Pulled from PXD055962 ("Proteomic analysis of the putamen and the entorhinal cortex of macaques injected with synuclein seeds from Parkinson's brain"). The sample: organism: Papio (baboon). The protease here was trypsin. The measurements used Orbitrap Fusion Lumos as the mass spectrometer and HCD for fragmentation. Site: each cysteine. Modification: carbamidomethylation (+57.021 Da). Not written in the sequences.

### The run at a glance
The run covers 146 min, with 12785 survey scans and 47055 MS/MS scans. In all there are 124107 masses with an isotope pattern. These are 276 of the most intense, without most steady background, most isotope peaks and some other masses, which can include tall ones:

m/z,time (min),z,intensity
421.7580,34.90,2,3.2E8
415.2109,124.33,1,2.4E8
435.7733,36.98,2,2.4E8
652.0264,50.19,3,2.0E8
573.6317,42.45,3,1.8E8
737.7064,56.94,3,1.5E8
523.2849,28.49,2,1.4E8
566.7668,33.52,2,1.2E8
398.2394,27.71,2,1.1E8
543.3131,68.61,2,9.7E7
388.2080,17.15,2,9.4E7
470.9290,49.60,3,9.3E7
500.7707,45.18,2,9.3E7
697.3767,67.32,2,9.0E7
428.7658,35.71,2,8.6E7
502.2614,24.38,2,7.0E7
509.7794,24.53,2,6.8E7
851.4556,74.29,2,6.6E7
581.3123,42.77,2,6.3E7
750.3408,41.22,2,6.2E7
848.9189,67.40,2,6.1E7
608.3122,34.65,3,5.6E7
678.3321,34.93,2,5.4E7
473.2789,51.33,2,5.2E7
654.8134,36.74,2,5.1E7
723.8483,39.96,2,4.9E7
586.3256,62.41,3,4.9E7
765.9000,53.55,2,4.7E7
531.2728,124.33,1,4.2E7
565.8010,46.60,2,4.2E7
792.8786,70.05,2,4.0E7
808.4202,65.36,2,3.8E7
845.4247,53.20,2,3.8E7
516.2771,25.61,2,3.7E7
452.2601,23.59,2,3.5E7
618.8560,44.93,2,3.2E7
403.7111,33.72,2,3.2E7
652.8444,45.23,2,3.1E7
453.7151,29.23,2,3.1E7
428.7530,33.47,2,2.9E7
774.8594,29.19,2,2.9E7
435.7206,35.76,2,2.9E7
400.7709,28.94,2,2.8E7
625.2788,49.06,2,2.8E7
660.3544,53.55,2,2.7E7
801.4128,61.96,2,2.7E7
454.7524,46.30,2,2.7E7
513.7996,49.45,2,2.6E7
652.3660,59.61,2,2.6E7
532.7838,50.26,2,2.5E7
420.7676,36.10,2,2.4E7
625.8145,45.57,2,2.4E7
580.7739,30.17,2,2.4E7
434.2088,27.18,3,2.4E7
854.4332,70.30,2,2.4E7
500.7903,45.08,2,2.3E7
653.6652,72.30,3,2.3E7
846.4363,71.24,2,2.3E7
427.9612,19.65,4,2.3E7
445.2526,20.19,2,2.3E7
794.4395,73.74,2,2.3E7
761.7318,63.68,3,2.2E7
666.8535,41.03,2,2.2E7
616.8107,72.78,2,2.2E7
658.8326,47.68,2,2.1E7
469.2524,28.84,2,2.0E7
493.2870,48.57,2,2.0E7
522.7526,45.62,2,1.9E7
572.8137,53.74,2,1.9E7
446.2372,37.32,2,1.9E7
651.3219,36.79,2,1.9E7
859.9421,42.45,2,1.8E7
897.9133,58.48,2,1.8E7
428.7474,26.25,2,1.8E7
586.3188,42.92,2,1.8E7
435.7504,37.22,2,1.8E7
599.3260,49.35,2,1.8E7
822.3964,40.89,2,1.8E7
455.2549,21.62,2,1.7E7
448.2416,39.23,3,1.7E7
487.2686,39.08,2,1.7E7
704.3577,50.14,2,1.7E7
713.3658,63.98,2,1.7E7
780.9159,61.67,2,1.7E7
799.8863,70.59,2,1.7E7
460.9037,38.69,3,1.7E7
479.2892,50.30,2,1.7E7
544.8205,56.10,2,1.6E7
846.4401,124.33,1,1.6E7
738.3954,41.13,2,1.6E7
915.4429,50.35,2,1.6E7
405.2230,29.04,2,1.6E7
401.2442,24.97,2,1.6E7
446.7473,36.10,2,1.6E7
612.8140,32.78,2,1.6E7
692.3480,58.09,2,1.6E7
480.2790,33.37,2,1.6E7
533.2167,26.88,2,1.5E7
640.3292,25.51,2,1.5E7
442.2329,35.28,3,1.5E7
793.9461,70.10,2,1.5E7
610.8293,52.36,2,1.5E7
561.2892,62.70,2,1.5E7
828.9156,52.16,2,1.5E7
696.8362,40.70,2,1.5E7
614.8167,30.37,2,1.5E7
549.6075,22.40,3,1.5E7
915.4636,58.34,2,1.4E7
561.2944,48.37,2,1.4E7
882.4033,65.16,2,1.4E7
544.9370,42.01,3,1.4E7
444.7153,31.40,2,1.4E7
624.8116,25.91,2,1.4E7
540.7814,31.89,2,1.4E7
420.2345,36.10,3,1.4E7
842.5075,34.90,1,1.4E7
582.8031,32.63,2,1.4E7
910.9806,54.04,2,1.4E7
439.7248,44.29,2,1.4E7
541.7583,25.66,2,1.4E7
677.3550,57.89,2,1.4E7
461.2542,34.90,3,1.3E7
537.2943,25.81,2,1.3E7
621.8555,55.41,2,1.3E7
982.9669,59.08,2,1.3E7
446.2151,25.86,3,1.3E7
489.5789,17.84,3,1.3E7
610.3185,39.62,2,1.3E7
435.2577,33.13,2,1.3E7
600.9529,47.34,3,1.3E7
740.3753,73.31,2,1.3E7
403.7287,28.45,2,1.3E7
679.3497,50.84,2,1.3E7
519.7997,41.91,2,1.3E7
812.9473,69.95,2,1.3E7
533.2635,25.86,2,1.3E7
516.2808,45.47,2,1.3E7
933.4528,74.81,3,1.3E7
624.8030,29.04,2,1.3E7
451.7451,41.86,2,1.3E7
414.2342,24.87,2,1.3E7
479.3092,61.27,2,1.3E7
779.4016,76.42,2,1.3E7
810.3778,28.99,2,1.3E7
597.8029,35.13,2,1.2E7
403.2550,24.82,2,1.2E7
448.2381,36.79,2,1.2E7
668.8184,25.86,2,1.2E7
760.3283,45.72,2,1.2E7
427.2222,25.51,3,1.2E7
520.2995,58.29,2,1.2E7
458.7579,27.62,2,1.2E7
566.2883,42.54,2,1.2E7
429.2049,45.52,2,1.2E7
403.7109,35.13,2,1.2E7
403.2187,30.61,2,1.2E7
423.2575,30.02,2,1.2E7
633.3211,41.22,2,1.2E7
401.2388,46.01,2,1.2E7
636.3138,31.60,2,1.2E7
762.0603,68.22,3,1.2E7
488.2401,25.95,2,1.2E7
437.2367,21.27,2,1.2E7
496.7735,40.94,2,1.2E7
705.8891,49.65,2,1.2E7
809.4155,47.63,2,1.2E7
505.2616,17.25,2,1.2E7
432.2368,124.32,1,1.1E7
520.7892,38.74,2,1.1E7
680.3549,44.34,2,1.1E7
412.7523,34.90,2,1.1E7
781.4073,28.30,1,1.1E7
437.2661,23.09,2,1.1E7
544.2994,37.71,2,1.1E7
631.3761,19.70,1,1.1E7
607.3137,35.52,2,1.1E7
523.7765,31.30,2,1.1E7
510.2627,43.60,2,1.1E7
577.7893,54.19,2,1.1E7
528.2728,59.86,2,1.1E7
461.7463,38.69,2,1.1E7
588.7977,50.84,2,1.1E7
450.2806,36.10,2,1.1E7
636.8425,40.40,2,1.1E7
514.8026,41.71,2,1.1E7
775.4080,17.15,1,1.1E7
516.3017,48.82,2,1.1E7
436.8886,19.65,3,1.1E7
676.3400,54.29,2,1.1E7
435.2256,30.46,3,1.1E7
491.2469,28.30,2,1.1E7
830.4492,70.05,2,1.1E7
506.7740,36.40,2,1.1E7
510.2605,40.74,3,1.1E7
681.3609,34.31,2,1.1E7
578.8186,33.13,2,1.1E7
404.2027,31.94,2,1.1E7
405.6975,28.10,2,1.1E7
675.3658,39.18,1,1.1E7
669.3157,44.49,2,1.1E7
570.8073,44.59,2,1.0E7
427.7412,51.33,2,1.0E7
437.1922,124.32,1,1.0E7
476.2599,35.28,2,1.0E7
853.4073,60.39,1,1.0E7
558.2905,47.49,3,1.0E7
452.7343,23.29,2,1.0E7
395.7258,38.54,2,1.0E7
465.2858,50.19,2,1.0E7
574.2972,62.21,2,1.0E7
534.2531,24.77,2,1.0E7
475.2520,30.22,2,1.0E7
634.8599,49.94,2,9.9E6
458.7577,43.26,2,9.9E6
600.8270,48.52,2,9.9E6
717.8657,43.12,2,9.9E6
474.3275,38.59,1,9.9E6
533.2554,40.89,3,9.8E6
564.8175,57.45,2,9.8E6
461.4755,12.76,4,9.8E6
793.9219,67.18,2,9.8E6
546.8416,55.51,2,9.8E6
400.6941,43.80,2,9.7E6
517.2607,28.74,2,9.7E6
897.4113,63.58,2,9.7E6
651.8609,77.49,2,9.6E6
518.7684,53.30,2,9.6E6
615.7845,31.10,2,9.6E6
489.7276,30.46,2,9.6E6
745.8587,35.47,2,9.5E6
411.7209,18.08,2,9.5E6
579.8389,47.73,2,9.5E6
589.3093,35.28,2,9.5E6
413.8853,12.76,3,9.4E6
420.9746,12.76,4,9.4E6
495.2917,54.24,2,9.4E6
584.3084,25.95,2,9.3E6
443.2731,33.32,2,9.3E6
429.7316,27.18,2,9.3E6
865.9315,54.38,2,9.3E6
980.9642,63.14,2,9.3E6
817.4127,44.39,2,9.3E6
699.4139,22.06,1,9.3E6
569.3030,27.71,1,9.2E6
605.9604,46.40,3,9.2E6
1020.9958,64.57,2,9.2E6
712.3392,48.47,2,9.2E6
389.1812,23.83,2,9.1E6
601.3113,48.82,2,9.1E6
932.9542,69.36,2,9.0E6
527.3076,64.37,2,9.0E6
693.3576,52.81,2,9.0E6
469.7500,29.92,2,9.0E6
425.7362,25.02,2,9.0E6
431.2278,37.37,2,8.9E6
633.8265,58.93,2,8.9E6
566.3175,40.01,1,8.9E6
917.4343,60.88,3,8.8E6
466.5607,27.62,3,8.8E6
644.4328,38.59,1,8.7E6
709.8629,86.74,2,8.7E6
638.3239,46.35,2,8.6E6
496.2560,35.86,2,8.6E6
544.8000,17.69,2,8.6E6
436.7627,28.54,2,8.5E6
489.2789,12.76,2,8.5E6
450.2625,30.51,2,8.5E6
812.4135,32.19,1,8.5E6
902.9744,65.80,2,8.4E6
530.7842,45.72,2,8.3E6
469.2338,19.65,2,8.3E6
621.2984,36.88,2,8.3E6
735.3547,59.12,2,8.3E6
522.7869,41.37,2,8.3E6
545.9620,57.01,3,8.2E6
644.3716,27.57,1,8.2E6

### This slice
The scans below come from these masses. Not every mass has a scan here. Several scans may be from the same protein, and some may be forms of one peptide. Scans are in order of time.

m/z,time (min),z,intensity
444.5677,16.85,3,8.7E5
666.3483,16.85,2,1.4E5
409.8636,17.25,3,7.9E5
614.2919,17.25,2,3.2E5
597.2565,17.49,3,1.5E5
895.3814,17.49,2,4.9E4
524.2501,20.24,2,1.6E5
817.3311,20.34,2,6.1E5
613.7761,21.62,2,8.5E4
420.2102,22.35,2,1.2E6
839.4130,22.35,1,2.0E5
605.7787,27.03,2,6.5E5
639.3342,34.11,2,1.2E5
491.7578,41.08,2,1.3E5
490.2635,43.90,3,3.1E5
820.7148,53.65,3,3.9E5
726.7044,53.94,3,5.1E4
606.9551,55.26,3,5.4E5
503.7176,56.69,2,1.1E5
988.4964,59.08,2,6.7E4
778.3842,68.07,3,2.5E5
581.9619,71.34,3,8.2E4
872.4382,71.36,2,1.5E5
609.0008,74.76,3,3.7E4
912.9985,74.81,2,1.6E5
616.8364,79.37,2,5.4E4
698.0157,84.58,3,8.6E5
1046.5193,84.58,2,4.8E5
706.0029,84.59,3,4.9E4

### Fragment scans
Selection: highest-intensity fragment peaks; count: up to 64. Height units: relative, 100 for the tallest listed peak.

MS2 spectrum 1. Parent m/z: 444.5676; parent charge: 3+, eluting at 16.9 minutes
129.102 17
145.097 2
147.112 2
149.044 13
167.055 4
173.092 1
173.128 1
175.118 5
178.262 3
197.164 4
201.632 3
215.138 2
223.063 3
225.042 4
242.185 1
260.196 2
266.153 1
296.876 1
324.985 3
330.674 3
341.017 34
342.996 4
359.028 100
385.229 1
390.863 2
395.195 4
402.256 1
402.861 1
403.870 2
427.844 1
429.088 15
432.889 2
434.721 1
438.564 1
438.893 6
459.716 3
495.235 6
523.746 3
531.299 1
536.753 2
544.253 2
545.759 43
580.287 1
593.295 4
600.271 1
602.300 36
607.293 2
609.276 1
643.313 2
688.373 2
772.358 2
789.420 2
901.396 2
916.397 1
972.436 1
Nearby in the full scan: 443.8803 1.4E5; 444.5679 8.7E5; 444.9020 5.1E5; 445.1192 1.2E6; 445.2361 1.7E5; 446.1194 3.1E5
Best hit: KLTAEEEEARR, probability 99%
Source protein: Solute carrier family 8 member A2 (SLC8A2, A0A0A0MXD4, Papio anubis)
Peak annotations: 175.118 = y1; 201.632 = y3(2+); 242.185 = b2; 266.153 = y4(2+); 330.674 = y5(2+); 385.229 = y3-17; 395.195 = y6(2+); 402.256 = y3; 438.564 = precursor-18(3+); 438.893 = precursor-17(3+); 459.716 = y7(2+); 495.235 = y8(2+); 531.299 = y4; 536.753 = y9-18(2+); 545.759 = y9(2+); 593.295 = y10-18(2+); 602.300 = y10(2+); 643.313 = y5-17; 772.358 = y6-17; 901.396 = y7-17; 972.436 = y8-17

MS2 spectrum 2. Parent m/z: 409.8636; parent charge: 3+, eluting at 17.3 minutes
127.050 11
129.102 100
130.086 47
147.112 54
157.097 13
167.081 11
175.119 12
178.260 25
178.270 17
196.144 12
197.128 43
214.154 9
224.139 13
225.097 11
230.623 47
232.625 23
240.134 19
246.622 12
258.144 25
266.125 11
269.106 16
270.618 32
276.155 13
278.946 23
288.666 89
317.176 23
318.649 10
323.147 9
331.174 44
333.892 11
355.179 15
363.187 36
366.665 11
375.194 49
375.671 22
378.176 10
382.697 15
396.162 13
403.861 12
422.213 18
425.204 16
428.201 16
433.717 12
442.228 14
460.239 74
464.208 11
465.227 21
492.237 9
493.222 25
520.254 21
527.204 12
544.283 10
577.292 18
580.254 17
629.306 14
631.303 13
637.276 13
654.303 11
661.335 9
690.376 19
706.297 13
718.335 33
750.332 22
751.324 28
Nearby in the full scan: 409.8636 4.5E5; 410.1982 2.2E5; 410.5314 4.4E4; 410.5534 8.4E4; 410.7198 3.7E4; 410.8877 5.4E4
Best hit: QLMHSGNPSEK, probability 99%
Source protein: Spectrin beta chain (SPTBN1, A0A096NAR9, Papio anubis)
Peak annotations: 129.102 = y1-18; 130.086 = y1-17; 147.112 = y1; 214.154 = a2; 224.139 = b2-18; 225.097 = internal HS; 230.623 = y4(2+); 246.622 = b4-18(2+); 258.144 = y2-18; 269.106 = internal MH; 276.155 = y2; 318.649 = b6-18(2+); 355.179 = b3-18; 363.187 = y3; 375.671 = b7-18(2+); 396.162 = internal HSGN; 403.861 = precursor-18(3+); 428.201 = y8(2+); 442.228 = y4-18; 460.239 = y4; 492.237 = b4-18; 493.222 = b4-17; 580.254 = b5-17; 631.303 = y6; 637.276 = b6-17; 654.303 = b6; 718.335 = y7; 750.332 = b7-18; 751.324 = b7-17

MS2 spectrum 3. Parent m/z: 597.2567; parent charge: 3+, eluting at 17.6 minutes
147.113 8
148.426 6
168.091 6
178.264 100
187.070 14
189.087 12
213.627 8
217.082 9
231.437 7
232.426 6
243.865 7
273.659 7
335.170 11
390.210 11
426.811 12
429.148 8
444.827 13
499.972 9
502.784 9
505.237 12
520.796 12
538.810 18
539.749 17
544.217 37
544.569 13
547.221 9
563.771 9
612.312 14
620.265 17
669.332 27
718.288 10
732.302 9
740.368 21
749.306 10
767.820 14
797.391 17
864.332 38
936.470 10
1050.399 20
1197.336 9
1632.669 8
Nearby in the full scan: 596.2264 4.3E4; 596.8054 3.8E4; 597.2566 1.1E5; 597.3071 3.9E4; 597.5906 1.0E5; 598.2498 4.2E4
Best hit: RASPAEGAGEDEDDGASR, probability 99%
Source protein: Solute carrier family 8 member A2 (SLC8A2, A0A0A0MXD4, Papio anubis)
Peak annotations: 335.170 = b7(2+); 390.210 = y4; 505.237 = y5; 612.312 = b6; 620.265 = y6; 669.332 = b7; 740.368 = b8; 749.306 = y7; 797.391 = b9; 864.332 = y8; 1050.399 = y10

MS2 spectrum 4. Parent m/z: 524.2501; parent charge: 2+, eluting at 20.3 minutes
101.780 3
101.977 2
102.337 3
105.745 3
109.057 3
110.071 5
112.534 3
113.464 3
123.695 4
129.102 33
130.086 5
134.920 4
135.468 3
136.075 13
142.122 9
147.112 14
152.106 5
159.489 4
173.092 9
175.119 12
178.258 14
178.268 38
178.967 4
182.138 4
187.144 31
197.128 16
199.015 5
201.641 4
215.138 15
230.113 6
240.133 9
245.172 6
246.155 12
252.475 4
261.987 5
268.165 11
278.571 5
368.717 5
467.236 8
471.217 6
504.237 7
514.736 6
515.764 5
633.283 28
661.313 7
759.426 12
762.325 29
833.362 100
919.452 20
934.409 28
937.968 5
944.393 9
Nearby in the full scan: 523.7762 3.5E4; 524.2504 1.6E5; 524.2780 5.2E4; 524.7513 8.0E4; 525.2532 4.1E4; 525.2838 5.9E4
Best hit: LTAEEEEAR, probability 99%
Source protein: Solute carrier family 8 member A2 (SLC8A2, A0A0A0MXD4, Papio anubis)
Peak annotations: 173.092 = internal TA; 175.119 = y1; 187.144 = a2; 197.128 = b2-18; 215.138 = b2; 246.155 = y2; 268.165 = b3-18; 504.237 = y4; 633.283 = y5; 762.325 = y6; 833.362 = y7; 934.409 = y8

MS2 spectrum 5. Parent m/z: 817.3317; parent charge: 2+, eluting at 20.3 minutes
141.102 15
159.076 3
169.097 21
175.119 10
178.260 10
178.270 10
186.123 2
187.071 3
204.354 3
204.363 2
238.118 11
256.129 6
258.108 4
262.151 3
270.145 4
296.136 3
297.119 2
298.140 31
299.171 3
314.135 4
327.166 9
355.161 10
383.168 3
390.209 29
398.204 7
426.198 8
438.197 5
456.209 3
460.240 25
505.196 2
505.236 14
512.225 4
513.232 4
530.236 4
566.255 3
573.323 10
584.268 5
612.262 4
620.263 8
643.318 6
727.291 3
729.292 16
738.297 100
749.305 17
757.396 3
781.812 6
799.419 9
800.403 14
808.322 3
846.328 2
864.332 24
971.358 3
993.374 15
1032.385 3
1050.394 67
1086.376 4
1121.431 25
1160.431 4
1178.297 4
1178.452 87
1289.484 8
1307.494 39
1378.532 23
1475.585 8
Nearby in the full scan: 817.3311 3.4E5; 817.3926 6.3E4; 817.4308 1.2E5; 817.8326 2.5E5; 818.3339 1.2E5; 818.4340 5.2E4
Compared with scan 3, the neutral mass is about 156.10 Da lighter. Recurring here: that scan's y4, y5, y6, y7, y8 and y10. Shifted by that mass: that scan's b6 to 456.209 (b5 here), b7 to 513.232 (b6 here), b8 to 584.268 (b7 here).
Best hit: ASPAEGAGEDEDDGASR, probability 99%
Source protein: Solute carrier family 8 member A2 (SLC8A2, A0A0A0MXD4, Papio anubis)
Peak annotations: 141.102 = internal PA-28; 159.076 = b2; 169.097 = internal PA; 175.119 = y1; 187.071 = internal EG; 238.118 = b3-18; 256.129 = b3; 258.108 = internal AEG; 262.151 = y2; 298.140 = internal PAE; 299.171 = a4; 327.166 = b4; 355.161 = internal PAEG; 390.209 = y4; 426.198 = internal PAEGA; 438.197 = b5-18; 456.209 = b5; 505.236 = y5; 513.232 = b6; 566.255 = b7-18; 584.268 = b7; 620.263 = y6; 729.292 = y15-18(2+); 738.297 = y15(2+); 749.305 = y7; 781.812 = y16(2+); 808.322 = precursor-18(2+); 846.328 = y8-18; 864.332 = y8; 993.374 = y9; 1032.385 = y10-18; 1050.394 = y10; 1121.431 = y11; 1178.452 = y12; 1289.484 = y13-18; 1307.494 = y13; 1378.532 = y14; 1475.585 = y15

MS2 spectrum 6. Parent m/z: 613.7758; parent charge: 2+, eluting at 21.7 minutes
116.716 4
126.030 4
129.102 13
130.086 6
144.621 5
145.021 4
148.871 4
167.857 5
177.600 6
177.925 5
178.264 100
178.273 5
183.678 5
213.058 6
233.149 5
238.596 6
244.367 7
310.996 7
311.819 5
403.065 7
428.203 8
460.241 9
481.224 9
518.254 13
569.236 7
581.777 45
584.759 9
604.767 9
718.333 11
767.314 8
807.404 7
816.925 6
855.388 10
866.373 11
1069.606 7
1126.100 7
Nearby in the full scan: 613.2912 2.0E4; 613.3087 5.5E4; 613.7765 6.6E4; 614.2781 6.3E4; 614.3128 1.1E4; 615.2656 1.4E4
Relative to scan 2, this peptide measures about 1.03 Da lighter. Shared peaks include that scan's y4, y7 and y8(2+).
Best hit: (-17.03)-QLM(+15.99)HSGNPSEK, probability 90%
Source protein: Spectrin beta chain (SPTBN1, A0A096NAR9, Papio anubis)
Peak annotations: 129.102 = y1-18; 130.086 = y1-17; 428.203 = y8(2+); 460.241 = y4; 581.777 = precursor-64(2+); 604.767 = precursor-18(2+); 718.333 = y7; 767.314 = b7; 855.388 = y8

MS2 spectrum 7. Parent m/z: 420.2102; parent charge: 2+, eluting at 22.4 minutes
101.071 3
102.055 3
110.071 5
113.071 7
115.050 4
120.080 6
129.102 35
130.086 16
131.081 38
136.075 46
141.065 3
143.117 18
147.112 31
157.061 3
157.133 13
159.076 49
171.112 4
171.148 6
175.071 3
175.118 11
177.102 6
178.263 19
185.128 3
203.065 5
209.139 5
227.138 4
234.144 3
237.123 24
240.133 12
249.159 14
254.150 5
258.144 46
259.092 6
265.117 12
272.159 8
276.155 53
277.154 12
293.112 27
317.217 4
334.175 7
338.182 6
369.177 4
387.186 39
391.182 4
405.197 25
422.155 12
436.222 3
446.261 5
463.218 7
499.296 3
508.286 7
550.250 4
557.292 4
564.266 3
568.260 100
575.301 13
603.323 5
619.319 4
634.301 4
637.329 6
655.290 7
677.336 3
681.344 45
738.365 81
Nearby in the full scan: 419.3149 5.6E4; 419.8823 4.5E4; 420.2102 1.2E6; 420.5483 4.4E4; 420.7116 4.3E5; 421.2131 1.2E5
Best hit: TGLYEEK, probability 99%
Source protein: Calnexin (CANX, A0A096MNZ8, Papio anubis)
Peak annotations: 102.055 = imm E; 129.102 = y1-18; 130.086 = y1-17; 131.081 = a2; 136.075 = imm Y; 141.065 = b2-18; 143.117 = internal GL-28; 147.112 = y1; 159.076 = b2; 171.112 = internal GL; 249.159 = internal LY-28; 254.150 = b3-18; 258.144 = y2-18; 259.092 = internal EE; 265.117 = internal YE-28; 272.159 = b3; 276.155 = y2; 277.154 = internal LY; 293.112 = internal YE; 334.175 = internal GLY; 387.186 = y3-18; 405.197 = y3; 422.155 = internal YEE; 463.218 = internal GLYE; 550.250 = y4-18; 564.266 = b5; 568.260 = y4; 681.344 = y5; 738.365 = y6

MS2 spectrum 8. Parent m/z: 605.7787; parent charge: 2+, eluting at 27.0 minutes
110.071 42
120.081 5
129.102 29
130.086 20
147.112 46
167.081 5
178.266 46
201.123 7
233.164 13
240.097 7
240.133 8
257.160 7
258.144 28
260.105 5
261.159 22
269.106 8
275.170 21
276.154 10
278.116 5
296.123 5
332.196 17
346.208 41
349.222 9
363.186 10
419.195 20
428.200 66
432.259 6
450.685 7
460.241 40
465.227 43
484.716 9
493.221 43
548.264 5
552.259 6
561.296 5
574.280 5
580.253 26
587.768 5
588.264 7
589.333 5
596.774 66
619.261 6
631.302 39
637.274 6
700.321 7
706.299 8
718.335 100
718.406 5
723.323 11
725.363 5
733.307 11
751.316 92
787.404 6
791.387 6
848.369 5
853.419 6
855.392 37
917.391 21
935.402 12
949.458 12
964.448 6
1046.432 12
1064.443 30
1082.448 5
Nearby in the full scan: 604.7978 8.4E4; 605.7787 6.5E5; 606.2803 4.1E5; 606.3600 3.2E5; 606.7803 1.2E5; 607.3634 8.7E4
Compared with scan 6, this peptide measures about 15.99 Da lighter. Shared peaks include scan 6's y4, y7, y8 and y8(2+). Moved by the same mass: that scan's b7 to 751.316.
Best hit: (-17.03)-QLMHSGNPSEK, probability 99%
Source protein: Spectrin beta chain (SPTBN1, A0A096NAR9, Papio anubis)
Peak annotations: 110.071 = imm H; 129.102 = y1-18; 130.086 = y1-17; 147.112 = y1; 258.144 = y2-18; 269.106 = internal MH; 276.154 = y2; 363.186 = y3; 419.195 = y8-18(2+); 428.200 = y8(2+); 460.241 = y4; 465.227 = a4; 484.716 = y9-18(2+); 493.221 = b4; 552.259 = a5; 574.280 = y5; 580.253 = b5; 596.774 = precursor-18(2+); 619.261 = b6-18; 631.302 = y6; 637.274 = b6; 700.321 = y7-18; 718.335 = y7; 723.323 = a7; 733.307 = b7-18; 751.316 = b7; 848.369 = b8; 855.392 = y8; 917.391 = b9-18; 935.402 = b9; 1046.432 = b10-18; 1064.443 = b10

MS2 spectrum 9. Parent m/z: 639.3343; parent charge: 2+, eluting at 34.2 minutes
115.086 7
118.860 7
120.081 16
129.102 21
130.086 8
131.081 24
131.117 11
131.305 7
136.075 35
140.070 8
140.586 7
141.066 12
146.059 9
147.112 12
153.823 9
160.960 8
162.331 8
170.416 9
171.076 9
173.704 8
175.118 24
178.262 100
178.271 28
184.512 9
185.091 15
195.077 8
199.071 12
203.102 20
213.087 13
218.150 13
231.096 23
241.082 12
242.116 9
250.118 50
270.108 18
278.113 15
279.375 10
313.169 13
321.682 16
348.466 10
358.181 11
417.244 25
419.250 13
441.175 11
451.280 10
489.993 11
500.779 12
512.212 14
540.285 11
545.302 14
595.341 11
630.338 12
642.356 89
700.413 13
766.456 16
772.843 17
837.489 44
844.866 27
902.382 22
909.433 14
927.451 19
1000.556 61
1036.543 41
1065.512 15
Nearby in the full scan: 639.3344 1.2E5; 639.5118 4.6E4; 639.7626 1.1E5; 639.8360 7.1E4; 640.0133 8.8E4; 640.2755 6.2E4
Best hit: NYYALLHQQK, probability 99%
Source protein: Solute carrier family 8 member A2 (SLC8A2, A0A0A0MXD4, Papio anubis)
Peak annotations: 129.102 = y1-18; 130.086 = y1-17; 136.075 = imm Y; 147.112 = y1; 250.118 = a2; 278.113 = b2; 419.250 = y7(2+); 441.175 = b3; 500.779 = y8(2+); 512.212 = b4; 540.285 = y4; 766.456 = y6; 837.489 = y7; 1000.556 = y8

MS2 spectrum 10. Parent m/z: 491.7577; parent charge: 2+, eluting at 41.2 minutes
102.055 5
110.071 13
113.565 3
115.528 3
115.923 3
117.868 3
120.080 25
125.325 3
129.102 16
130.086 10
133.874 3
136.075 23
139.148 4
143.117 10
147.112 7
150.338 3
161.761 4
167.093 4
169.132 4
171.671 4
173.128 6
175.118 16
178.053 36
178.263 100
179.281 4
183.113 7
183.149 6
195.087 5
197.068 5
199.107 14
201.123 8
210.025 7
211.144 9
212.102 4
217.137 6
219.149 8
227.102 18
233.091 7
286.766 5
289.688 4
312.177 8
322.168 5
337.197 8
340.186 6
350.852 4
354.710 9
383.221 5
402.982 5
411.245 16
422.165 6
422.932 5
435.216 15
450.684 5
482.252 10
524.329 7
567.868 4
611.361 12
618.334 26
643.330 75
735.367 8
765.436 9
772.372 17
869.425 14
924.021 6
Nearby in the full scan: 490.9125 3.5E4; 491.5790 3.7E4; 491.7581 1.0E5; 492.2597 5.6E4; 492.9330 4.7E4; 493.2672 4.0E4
Best hit: LPEPNWAR, probability 90%
Source protein: Geranylgeranyl transferase type-2 subunit alpha (RABGGTA, A0A096NXB1, Papio anubis)
Peak annotations: 102.055 = imm E; 175.118 = y1; 183.149 = a2; 211.144 = b2; 322.168 = y5(2+); 340.186 = b3; 435.216 = y7(2+); 643.330 = y5; 772.372 = y6; 869.425 = y7

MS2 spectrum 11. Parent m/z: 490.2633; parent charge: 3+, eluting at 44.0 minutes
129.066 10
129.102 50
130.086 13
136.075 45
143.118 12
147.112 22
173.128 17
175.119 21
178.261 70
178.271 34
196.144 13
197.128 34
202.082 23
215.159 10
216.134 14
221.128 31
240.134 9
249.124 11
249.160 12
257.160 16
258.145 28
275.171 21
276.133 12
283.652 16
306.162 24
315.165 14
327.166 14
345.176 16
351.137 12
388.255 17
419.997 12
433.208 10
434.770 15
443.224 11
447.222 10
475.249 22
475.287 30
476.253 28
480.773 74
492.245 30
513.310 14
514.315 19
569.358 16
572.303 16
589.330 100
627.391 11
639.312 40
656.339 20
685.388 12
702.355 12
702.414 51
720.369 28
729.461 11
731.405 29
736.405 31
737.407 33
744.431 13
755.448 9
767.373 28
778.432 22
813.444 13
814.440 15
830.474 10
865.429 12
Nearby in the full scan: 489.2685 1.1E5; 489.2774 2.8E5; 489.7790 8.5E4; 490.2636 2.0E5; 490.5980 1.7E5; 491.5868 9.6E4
Best hit: SKEFFQINSLQK, probability 99%
Source protein: glutathione transferase (A0A2I3MAK1, Papio anubis)
Peak annotations: 129.102 = y1-18; 130.086 = y1-17; 147.112 = y1; 216.134 = b2; 257.160 = y2-18; 258.145 = y2-17; 275.171 = y2; 315.165 = internal INS; 327.166 = b3-18; 345.176 = b3; 388.255 = y3; 443.224 = internal QINS; 475.287 = y4; 492.245 = b4; 572.303 = y5-17; 589.330 = y5; 639.312 = b5; 685.388 = y6-17; 702.414 = y6; 767.373 = b6; 813.444 = y7-17; 830.474 = y7

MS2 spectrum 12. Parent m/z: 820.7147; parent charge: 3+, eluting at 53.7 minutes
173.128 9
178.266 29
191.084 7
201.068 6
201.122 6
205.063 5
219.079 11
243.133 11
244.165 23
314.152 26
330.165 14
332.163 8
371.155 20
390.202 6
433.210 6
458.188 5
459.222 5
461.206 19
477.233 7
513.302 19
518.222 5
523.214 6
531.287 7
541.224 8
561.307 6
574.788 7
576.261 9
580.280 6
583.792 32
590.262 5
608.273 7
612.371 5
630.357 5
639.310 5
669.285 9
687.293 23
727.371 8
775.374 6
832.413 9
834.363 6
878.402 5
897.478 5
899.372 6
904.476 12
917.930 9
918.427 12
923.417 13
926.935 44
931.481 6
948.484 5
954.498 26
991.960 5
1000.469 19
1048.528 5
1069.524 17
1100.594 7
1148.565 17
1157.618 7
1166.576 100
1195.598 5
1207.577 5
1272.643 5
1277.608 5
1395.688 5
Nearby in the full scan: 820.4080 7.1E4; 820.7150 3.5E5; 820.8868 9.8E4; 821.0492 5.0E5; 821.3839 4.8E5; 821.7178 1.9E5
Best hit: MSLEFPTGDSTQPNGGLSHTGTPK with an M+1 precursor, probability 90%
Peak annotations: 191.084 = a2; 201.068 = b2-18; 219.079 = b2; 244.165 = y2; 314.152 = b3-18; 330.165 = internal SLE; 332.163 = b3; 371.155 = internal PTGD; 390.202 = internal LEF; 433.210 = a4; 458.188 = internal PTGDS; 461.206 = b4; 477.233 = internal SLEF; 574.788 = y12-17(2+); 580.280 = a5; 590.262 = b5-18; 608.273 = b5; 727.371 = y7; 897.478 = y9; 917.930 = y19-17(2+); 918.427 = y19-17(2+)+i; 954.498 = y10; 1148.565 = y12-17

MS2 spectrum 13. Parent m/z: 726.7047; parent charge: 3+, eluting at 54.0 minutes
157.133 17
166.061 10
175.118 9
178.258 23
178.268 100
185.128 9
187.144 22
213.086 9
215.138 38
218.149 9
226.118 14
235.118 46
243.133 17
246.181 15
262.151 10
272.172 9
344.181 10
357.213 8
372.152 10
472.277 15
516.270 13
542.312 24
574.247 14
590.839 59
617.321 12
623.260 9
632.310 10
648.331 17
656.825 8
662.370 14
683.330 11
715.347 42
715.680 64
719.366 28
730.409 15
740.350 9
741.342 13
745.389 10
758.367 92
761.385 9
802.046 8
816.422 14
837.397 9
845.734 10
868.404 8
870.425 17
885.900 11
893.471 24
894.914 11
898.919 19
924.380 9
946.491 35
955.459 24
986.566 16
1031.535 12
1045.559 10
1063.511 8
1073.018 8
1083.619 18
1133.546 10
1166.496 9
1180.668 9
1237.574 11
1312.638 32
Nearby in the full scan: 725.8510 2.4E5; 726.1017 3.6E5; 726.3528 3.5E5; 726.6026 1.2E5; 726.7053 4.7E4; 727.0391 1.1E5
Best hit: KTVTYEDPQAVGGLASALDSR, probability 90%
Source protein: Target of myb1 like 2 membrane trafficking protein (TOM1L2, A0A096P324, Papio anubis)
Peak annotations: 175.118 = y1; 262.151 = y2; 648.331 = y6; 719.366 = y7; 837.397 = b7; 946.491 = y10; 1045.559 = y11; 1133.546 = b10
Probable second peptide in the scan: TIEEYAICPDLK, charge 2, m/z 726.36; its peaks: 215.138 = b2; 344.181 = b3; 472.277 = y4; 632.310 = y5; 745.389 = y6; 816.422 = y7; 1237.574 = y10

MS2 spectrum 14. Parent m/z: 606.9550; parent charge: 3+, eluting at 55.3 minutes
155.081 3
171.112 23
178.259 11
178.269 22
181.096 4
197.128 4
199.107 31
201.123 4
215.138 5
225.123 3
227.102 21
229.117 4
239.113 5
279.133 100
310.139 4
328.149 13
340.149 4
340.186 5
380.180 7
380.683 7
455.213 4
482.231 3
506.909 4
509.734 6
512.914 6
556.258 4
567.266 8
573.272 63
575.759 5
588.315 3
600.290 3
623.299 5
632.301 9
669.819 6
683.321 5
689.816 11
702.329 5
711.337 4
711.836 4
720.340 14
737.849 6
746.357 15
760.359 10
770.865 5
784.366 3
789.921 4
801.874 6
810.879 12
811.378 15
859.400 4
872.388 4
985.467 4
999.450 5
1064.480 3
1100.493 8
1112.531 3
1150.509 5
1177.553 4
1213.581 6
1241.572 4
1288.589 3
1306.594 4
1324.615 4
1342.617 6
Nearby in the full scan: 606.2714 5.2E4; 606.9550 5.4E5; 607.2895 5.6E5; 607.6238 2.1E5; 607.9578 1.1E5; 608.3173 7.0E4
Best hit: TPELDLDQFHDKTPY, probability 99%
Source protein: Calnexin (CANX, A0A096MNZ8, Papio anubis)
Peak annotations: 171.112 = a2; 181.096 = b2-18; 199.107 = b2; 201.123 = internal LD-28; 227.102 = internal PE; 229.117 = internal LD; 279.133 = y2; 310.139 = b3-18; 328.149 = b3; 340.186 = internal PEL; 380.180 = y3; 380.683 = y6(2+); 455.213 = internal PELD; 482.231 = internal HDKT; 509.734 = y8-17(2+); 556.258 = b5; 573.272 = y14(3+); 575.759 = y9(2+); 623.299 = y5; 632.301 = y10(2+); 683.321 = internal PELDLD; 689.816 = y11(2+); 711.337 = b12-18(2+); 711.836 = b12-18(2+)+i; 720.340 = b12(2+); 737.849 = y12-17(2+); 746.357 = y12(2+); 760.359 = y6; 770.865 = b13(2+); 784.366 = b7; 801.874 = y13-18(2+); 810.879 = y13(2+); 811.378 = y13(2+)+i; 859.400 = y14(2+); 1150.509 = y9

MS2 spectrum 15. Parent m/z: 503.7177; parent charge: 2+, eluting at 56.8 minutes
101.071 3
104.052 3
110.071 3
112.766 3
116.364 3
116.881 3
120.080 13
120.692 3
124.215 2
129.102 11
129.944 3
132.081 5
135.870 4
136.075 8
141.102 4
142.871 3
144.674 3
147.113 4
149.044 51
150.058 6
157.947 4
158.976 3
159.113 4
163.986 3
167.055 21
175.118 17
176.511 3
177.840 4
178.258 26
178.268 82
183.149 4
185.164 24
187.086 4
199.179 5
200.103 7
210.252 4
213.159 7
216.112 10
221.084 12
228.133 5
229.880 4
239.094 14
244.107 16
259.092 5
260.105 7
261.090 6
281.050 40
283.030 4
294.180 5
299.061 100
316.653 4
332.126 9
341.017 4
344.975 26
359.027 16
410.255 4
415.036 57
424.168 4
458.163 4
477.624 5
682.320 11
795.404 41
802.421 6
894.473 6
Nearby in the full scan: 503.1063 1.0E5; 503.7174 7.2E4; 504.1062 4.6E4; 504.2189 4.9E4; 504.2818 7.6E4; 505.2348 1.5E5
Best hit: no peptide assigned

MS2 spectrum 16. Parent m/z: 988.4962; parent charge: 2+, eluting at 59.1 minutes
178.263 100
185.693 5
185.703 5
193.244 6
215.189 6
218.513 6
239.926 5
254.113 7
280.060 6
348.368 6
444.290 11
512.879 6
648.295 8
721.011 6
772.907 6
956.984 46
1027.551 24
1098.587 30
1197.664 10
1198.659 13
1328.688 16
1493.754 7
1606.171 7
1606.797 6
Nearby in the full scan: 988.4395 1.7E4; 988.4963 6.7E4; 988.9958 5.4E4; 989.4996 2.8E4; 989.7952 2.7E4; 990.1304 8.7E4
Best hit: PSSVNYMVAPVTGNDVGIR, probability 90%
Source protein: Syndecan binding protein (SDCBP, A0A8I5NN03, Papio anubis)
Peak annotations: 254.113 = b3-18; 444.290 = y4; 648.295 = b6; 1027.551 = y10; 1098.587 = y11; 1197.664 = y12; 1198.659 = y12+i; 1328.688 = y13

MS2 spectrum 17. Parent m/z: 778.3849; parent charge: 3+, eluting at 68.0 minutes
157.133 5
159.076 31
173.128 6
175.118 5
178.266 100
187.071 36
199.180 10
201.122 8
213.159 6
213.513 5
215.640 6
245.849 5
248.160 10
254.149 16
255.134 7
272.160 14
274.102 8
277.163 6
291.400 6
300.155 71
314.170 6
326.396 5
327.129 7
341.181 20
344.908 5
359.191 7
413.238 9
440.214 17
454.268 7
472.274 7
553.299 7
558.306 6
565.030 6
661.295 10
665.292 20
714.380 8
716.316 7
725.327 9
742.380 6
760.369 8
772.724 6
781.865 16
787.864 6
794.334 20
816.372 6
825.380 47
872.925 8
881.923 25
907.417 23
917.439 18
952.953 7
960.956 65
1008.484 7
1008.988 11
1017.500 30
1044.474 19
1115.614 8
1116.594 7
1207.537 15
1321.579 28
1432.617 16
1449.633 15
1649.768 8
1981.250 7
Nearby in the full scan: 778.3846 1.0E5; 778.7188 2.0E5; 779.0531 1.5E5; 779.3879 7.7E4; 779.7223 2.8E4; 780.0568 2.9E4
Best hit: DALLSALSIQNYHLECNE(+14.02)TK, probability 75% / DALLSALSIQNYHLE(+14.02)CNETK, probability 5%
Source protein: Spectrin beta chain (SPTBN1, A0A096NAR9, Papio anubis), if the peptide is right
Peak annotations (top candidate): 159.076 = a2; 173.128 = internal LS-28; 187.071 = b2; 201.122 = internal LS; 248.160 = y2; 272.160 = a3; 300.155 = b3; 359.191 = internal SALS; 413.238 = b4; 553.299 = b6-18; 661.295 = y10(2+); 665.292 = y5; 716.316 = y11-18(2+); 725.327 = y11(2+); 781.865 = y12(2+); 794.334 = y6; 816.372 = y13-18(2+); 825.380 = y13(2+); 872.925 = y14-18(2+); 881.923 = y14(2+); 907.417 = y7; 917.439 = y15(2+); 960.956 = y16(2+); 1008.988 = y17-17(2+); 1017.500 = y17(2+); 1044.474 = y8; 1207.537 = y9; 1321.579 = y10; 1432.617 = y11-17; 1449.633 = y11; 1649.768 = y13

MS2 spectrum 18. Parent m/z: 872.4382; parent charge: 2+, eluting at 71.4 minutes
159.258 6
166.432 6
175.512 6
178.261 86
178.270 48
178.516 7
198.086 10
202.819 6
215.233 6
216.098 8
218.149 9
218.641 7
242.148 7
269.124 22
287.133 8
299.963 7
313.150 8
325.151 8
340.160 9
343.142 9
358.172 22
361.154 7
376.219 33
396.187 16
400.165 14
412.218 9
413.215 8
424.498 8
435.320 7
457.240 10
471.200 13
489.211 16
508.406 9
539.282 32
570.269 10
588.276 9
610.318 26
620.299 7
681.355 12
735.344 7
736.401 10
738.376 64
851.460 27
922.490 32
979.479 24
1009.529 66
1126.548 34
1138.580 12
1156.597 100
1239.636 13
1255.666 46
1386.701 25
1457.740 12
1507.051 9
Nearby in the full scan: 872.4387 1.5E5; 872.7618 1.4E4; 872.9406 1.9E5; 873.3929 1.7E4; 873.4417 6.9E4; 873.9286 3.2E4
Best hit: GASAAMVFSALGAAYGTAK, probability 99%
Source protein: V-type proton ATPase proteolipid subunit (ATP6V0C, A0A096NL63, Papio anubis)
Peak annotations: 198.086 = b3-18; 216.098 = b3; 218.149 = y2; 242.148 = internal ALG; 269.124 = b4-18; 287.133 = b4; 340.160 = b5-18; 358.172 = b5; 361.154 = internal SAAM; 376.219 = y4; 471.200 = b6-18; 489.211 = b6; 539.282 = y5; 570.269 = b7-18; 588.276 = b7; 610.318 = y6; 681.355 = y7; 735.344 = b8; 738.376 = y8; 851.460 = y9; 922.490 = y10; 1009.529 = y11; 1138.580 = y12-18; 1156.597 = y12; 1255.666 = y13; 1386.701 = y14; 1457.740 = y15

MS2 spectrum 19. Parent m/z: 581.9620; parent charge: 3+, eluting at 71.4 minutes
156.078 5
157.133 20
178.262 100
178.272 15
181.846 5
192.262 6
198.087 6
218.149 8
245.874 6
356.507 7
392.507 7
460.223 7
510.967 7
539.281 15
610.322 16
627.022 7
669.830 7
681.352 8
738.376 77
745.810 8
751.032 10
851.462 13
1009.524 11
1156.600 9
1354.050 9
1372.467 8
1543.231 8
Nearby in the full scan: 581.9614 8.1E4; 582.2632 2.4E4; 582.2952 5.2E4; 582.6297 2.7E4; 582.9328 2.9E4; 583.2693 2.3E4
Same neutral mass as scan 18, at another charge and at about the same time. The peaks in common include that scan's y2, y5, y6, y7, y8, y9, y11 and y12.
Best hit: GASAAMVFSALGAAYGTAK, probability 90%
Source protein: V-type proton ATPase proteolipid subunit (ATP6V0C, A0A096NL63, Papio anubis)
Peak annotations: 198.087 = b3-18; 218.149 = y2; 539.281 = y5; 610.322 = y6; 681.352 = y7; 738.376 = y8; 851.462 = y9; 1009.524 = y11; 1156.600 = y12

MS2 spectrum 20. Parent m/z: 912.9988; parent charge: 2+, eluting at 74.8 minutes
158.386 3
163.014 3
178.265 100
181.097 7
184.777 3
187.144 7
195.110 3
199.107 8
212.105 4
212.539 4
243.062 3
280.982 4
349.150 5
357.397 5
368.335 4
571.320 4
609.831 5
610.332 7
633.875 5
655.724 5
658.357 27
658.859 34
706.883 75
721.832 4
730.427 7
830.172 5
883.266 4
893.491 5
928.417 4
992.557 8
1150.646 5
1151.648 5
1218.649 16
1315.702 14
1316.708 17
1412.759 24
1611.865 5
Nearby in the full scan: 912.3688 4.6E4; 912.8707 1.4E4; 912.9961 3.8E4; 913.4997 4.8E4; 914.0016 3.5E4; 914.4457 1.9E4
Best hit: TLPTPPPEVYPTMLLR, probability 90%
Source protein: glutathione transferase (A0A2I3MAK1, Papio anubis)
Peak annotations: 181.097 = internal PT-18; 187.144 = a2; 195.110 = internal PP; 199.107 = internal PT; 609.831 = y10(2+); 610.332 = y10(2+)+i; 658.357 = y11(2+); 658.859 = y11(2+)+i; 706.883 = y12(2+); 730.427 = y6; 893.491 = y7; 992.557 = y8; 1218.649 = y10; 1315.702 = y11; 1316.708 = y11+i; 1412.759 = y12

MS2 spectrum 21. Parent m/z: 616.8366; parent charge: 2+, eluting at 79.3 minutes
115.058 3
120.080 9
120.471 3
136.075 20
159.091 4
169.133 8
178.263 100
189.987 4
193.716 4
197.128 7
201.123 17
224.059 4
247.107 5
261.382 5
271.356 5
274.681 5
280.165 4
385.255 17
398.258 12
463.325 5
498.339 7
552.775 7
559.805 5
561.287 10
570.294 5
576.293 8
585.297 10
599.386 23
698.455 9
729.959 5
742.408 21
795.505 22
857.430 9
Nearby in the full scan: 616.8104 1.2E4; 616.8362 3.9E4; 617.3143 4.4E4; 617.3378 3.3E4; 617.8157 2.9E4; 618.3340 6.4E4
Best hit: (-17.03)-QYYPVTIPLR, probability 99%
Source protein: Raftlin, lipid raft linker 1 (RFTN1, A0A096NFD9, Papio anubis)
Peak annotations: 136.075 = imm Y; 247.107 = a2; 385.255 = y3; 398.258 = y7(2+); 498.339 = y4; 599.386 = y5; 698.455 = y6; 795.505 = y7

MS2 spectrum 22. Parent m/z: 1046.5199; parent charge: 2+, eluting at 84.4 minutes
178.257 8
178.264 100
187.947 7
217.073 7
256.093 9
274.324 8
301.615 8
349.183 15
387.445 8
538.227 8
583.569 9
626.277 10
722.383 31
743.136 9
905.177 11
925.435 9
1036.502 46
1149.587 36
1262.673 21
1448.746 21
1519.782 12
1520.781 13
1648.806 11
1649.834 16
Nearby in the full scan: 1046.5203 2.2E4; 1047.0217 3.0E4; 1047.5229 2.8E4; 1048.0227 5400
Best hit: DASVAEAWLLGQEPYLSSR, probability 90%
Source protein: Spectrin beta chain (SPTBN1, A0A096NAR9, Papio anubis)
Peak annotations: 256.093 = b3-18; 349.183 = y3; 626.277 = b7-18; 722.383 = y6; 925.435 = b9-18; 1036.502 = y9; 1149.587 = y10; 1262.673 = y11; 1448.746 = y12; 1519.782 = y13; 1520.781 = y13+i; 1648.806 = y14

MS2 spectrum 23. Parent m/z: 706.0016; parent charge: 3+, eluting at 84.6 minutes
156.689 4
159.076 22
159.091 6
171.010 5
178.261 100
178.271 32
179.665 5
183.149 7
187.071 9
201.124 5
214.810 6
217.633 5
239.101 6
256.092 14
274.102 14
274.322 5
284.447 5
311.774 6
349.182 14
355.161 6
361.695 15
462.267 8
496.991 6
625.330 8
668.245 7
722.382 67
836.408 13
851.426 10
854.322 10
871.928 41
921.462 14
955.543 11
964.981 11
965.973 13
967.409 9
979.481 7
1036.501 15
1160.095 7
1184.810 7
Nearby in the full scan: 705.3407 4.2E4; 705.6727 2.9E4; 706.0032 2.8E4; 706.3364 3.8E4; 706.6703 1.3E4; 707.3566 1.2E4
Compared with scan 22, this peptide measures about 23.96 Da heavier. Recurring here: scan 22's y3, y6 and y9.
Best hit: DASVAEAWLLGQEPYLSSR with an aluminium ion in place of three protons (+23.958 Da) (unlocalised), probability 90%
Source protein: Spectrin beta chain (SPTBN1, A0A096NAR9, Papio anubis)
Peak annotations: 159.076 = a2; 159.091 = imm W; 187.071 = b2; 201.124 = internal LS; 256.092 = b3-18; 274.102 = b3; 349.182 = y3; 355.161 = b4-18; 361.695 = y6(2+); 462.267 = y4; 625.330 = y5; 668.245 = b7; 722.382 = y6; 851.426 = y7; 854.322 = b8; 967.409 = b9; 979.481 = y8; 1036.501 = y9

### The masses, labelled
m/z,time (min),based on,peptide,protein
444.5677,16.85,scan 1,KLTAEEEEARR,SLC8A2
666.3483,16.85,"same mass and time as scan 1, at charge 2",KLTAEEEEARR,SLC8A2
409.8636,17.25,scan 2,QLMHSGNPSEK,SPTBN1
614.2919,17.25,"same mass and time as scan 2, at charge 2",QLMHSGNPSEK,SPTBN1
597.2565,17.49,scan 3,RASPAEGAGEDEDDGASR,SLC8A2
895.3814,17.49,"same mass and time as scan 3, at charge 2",RASPAEGAGEDEDDGASR,SLC8A2
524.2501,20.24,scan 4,LTAEEEEAR,SLC8A2
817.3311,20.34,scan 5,ASPAEGAGEDEDDGASR,SLC8A2
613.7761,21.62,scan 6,(-17.03)-QLM(+15.99)HSGNPSEK,SPTBN1
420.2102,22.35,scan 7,TGLYEEK,CANX
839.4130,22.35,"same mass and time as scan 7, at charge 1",TGLYEEK,CANX
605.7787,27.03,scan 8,(-17.03)-QLMHSGNPSEK,SPTBN1
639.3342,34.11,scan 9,NYYALLHQQK,SLC8A2
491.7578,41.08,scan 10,LPEPNWAR,RABGGTA
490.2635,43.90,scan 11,SKEFFQINSLQK,glutathione transferase (A0A2I3MAK1)
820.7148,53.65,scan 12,MSLEFPTGDSTQPNGGLSHTGTPK with an M+1 precursor,-
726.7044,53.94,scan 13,KTVTYEDPQAVGGLASALDSR,TOM1L2
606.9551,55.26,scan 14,TPELDLDQFHDKTPY,CANX
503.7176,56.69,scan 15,unassigned,-
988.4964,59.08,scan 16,PSSVNYMVAPVTGNDVGIR,SDCBP
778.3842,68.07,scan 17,DALLSALSIQNYHLECNE(+14.02)TK (uncertain),"SPTBN1, if the peptide is right"
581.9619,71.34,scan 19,GASAAMVFSALGAAYGTAK,ATP6V0C
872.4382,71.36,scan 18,GASAAMVFSALGAAYGTAK,ATP6V0C
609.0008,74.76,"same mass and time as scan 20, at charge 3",TLPTPPPEVYPTMLLR,glutathione transferase (A0A2I3MAK1)
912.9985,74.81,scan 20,TLPTPPPEVYPTMLLR,glutathione transferase (A0A2I3MAK1)
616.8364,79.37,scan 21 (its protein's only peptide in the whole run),(-17.03)-QYYPVTIPLR,RFTN1 (rests on one peptide)
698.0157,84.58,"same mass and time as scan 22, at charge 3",DASVAEAWLLGQEPYLSSR,SPTBN1
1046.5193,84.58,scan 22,DASVAEAWLLGQEPYLSSR,SPTBN1
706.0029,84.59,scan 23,DASVAEAWLLGQEPYLSSR with an aluminium ion in place of three protons (+23.958 Da); the site is not settled,SPTBN1

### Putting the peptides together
- Scans 1, 3, 4, 5 and 9: 5 peptides of Solute carrier family 8 member A2 (SLC8A2, A0A0A0MXD4, Papio anubis). These scans cover residues 500-509, 539-556 and 795-805 of its 1082 residues.
- Scans 2, 6, 8, 22 and 23: 2 peptides of Spectrin beta chain (SPTBN1, A0A096NAR9, Papio anubis). These scans cover residues 914-924 and 2025-2043 of its 2364 residues. Scan 17 may belong here too.
- Scans 7 and 14: 2 peptides of Calnexin (CANX, A0A096MNZ8, Papio anubis). These scans cover residues 171-185 and 211-217 of its 592 residues.
- Scans 11 and 20: 2 peptides of glutathione transferase (A0A2I3MAK1, Papio anubis). These scans cover residues 42-53 and 224-239 of its 244 residues.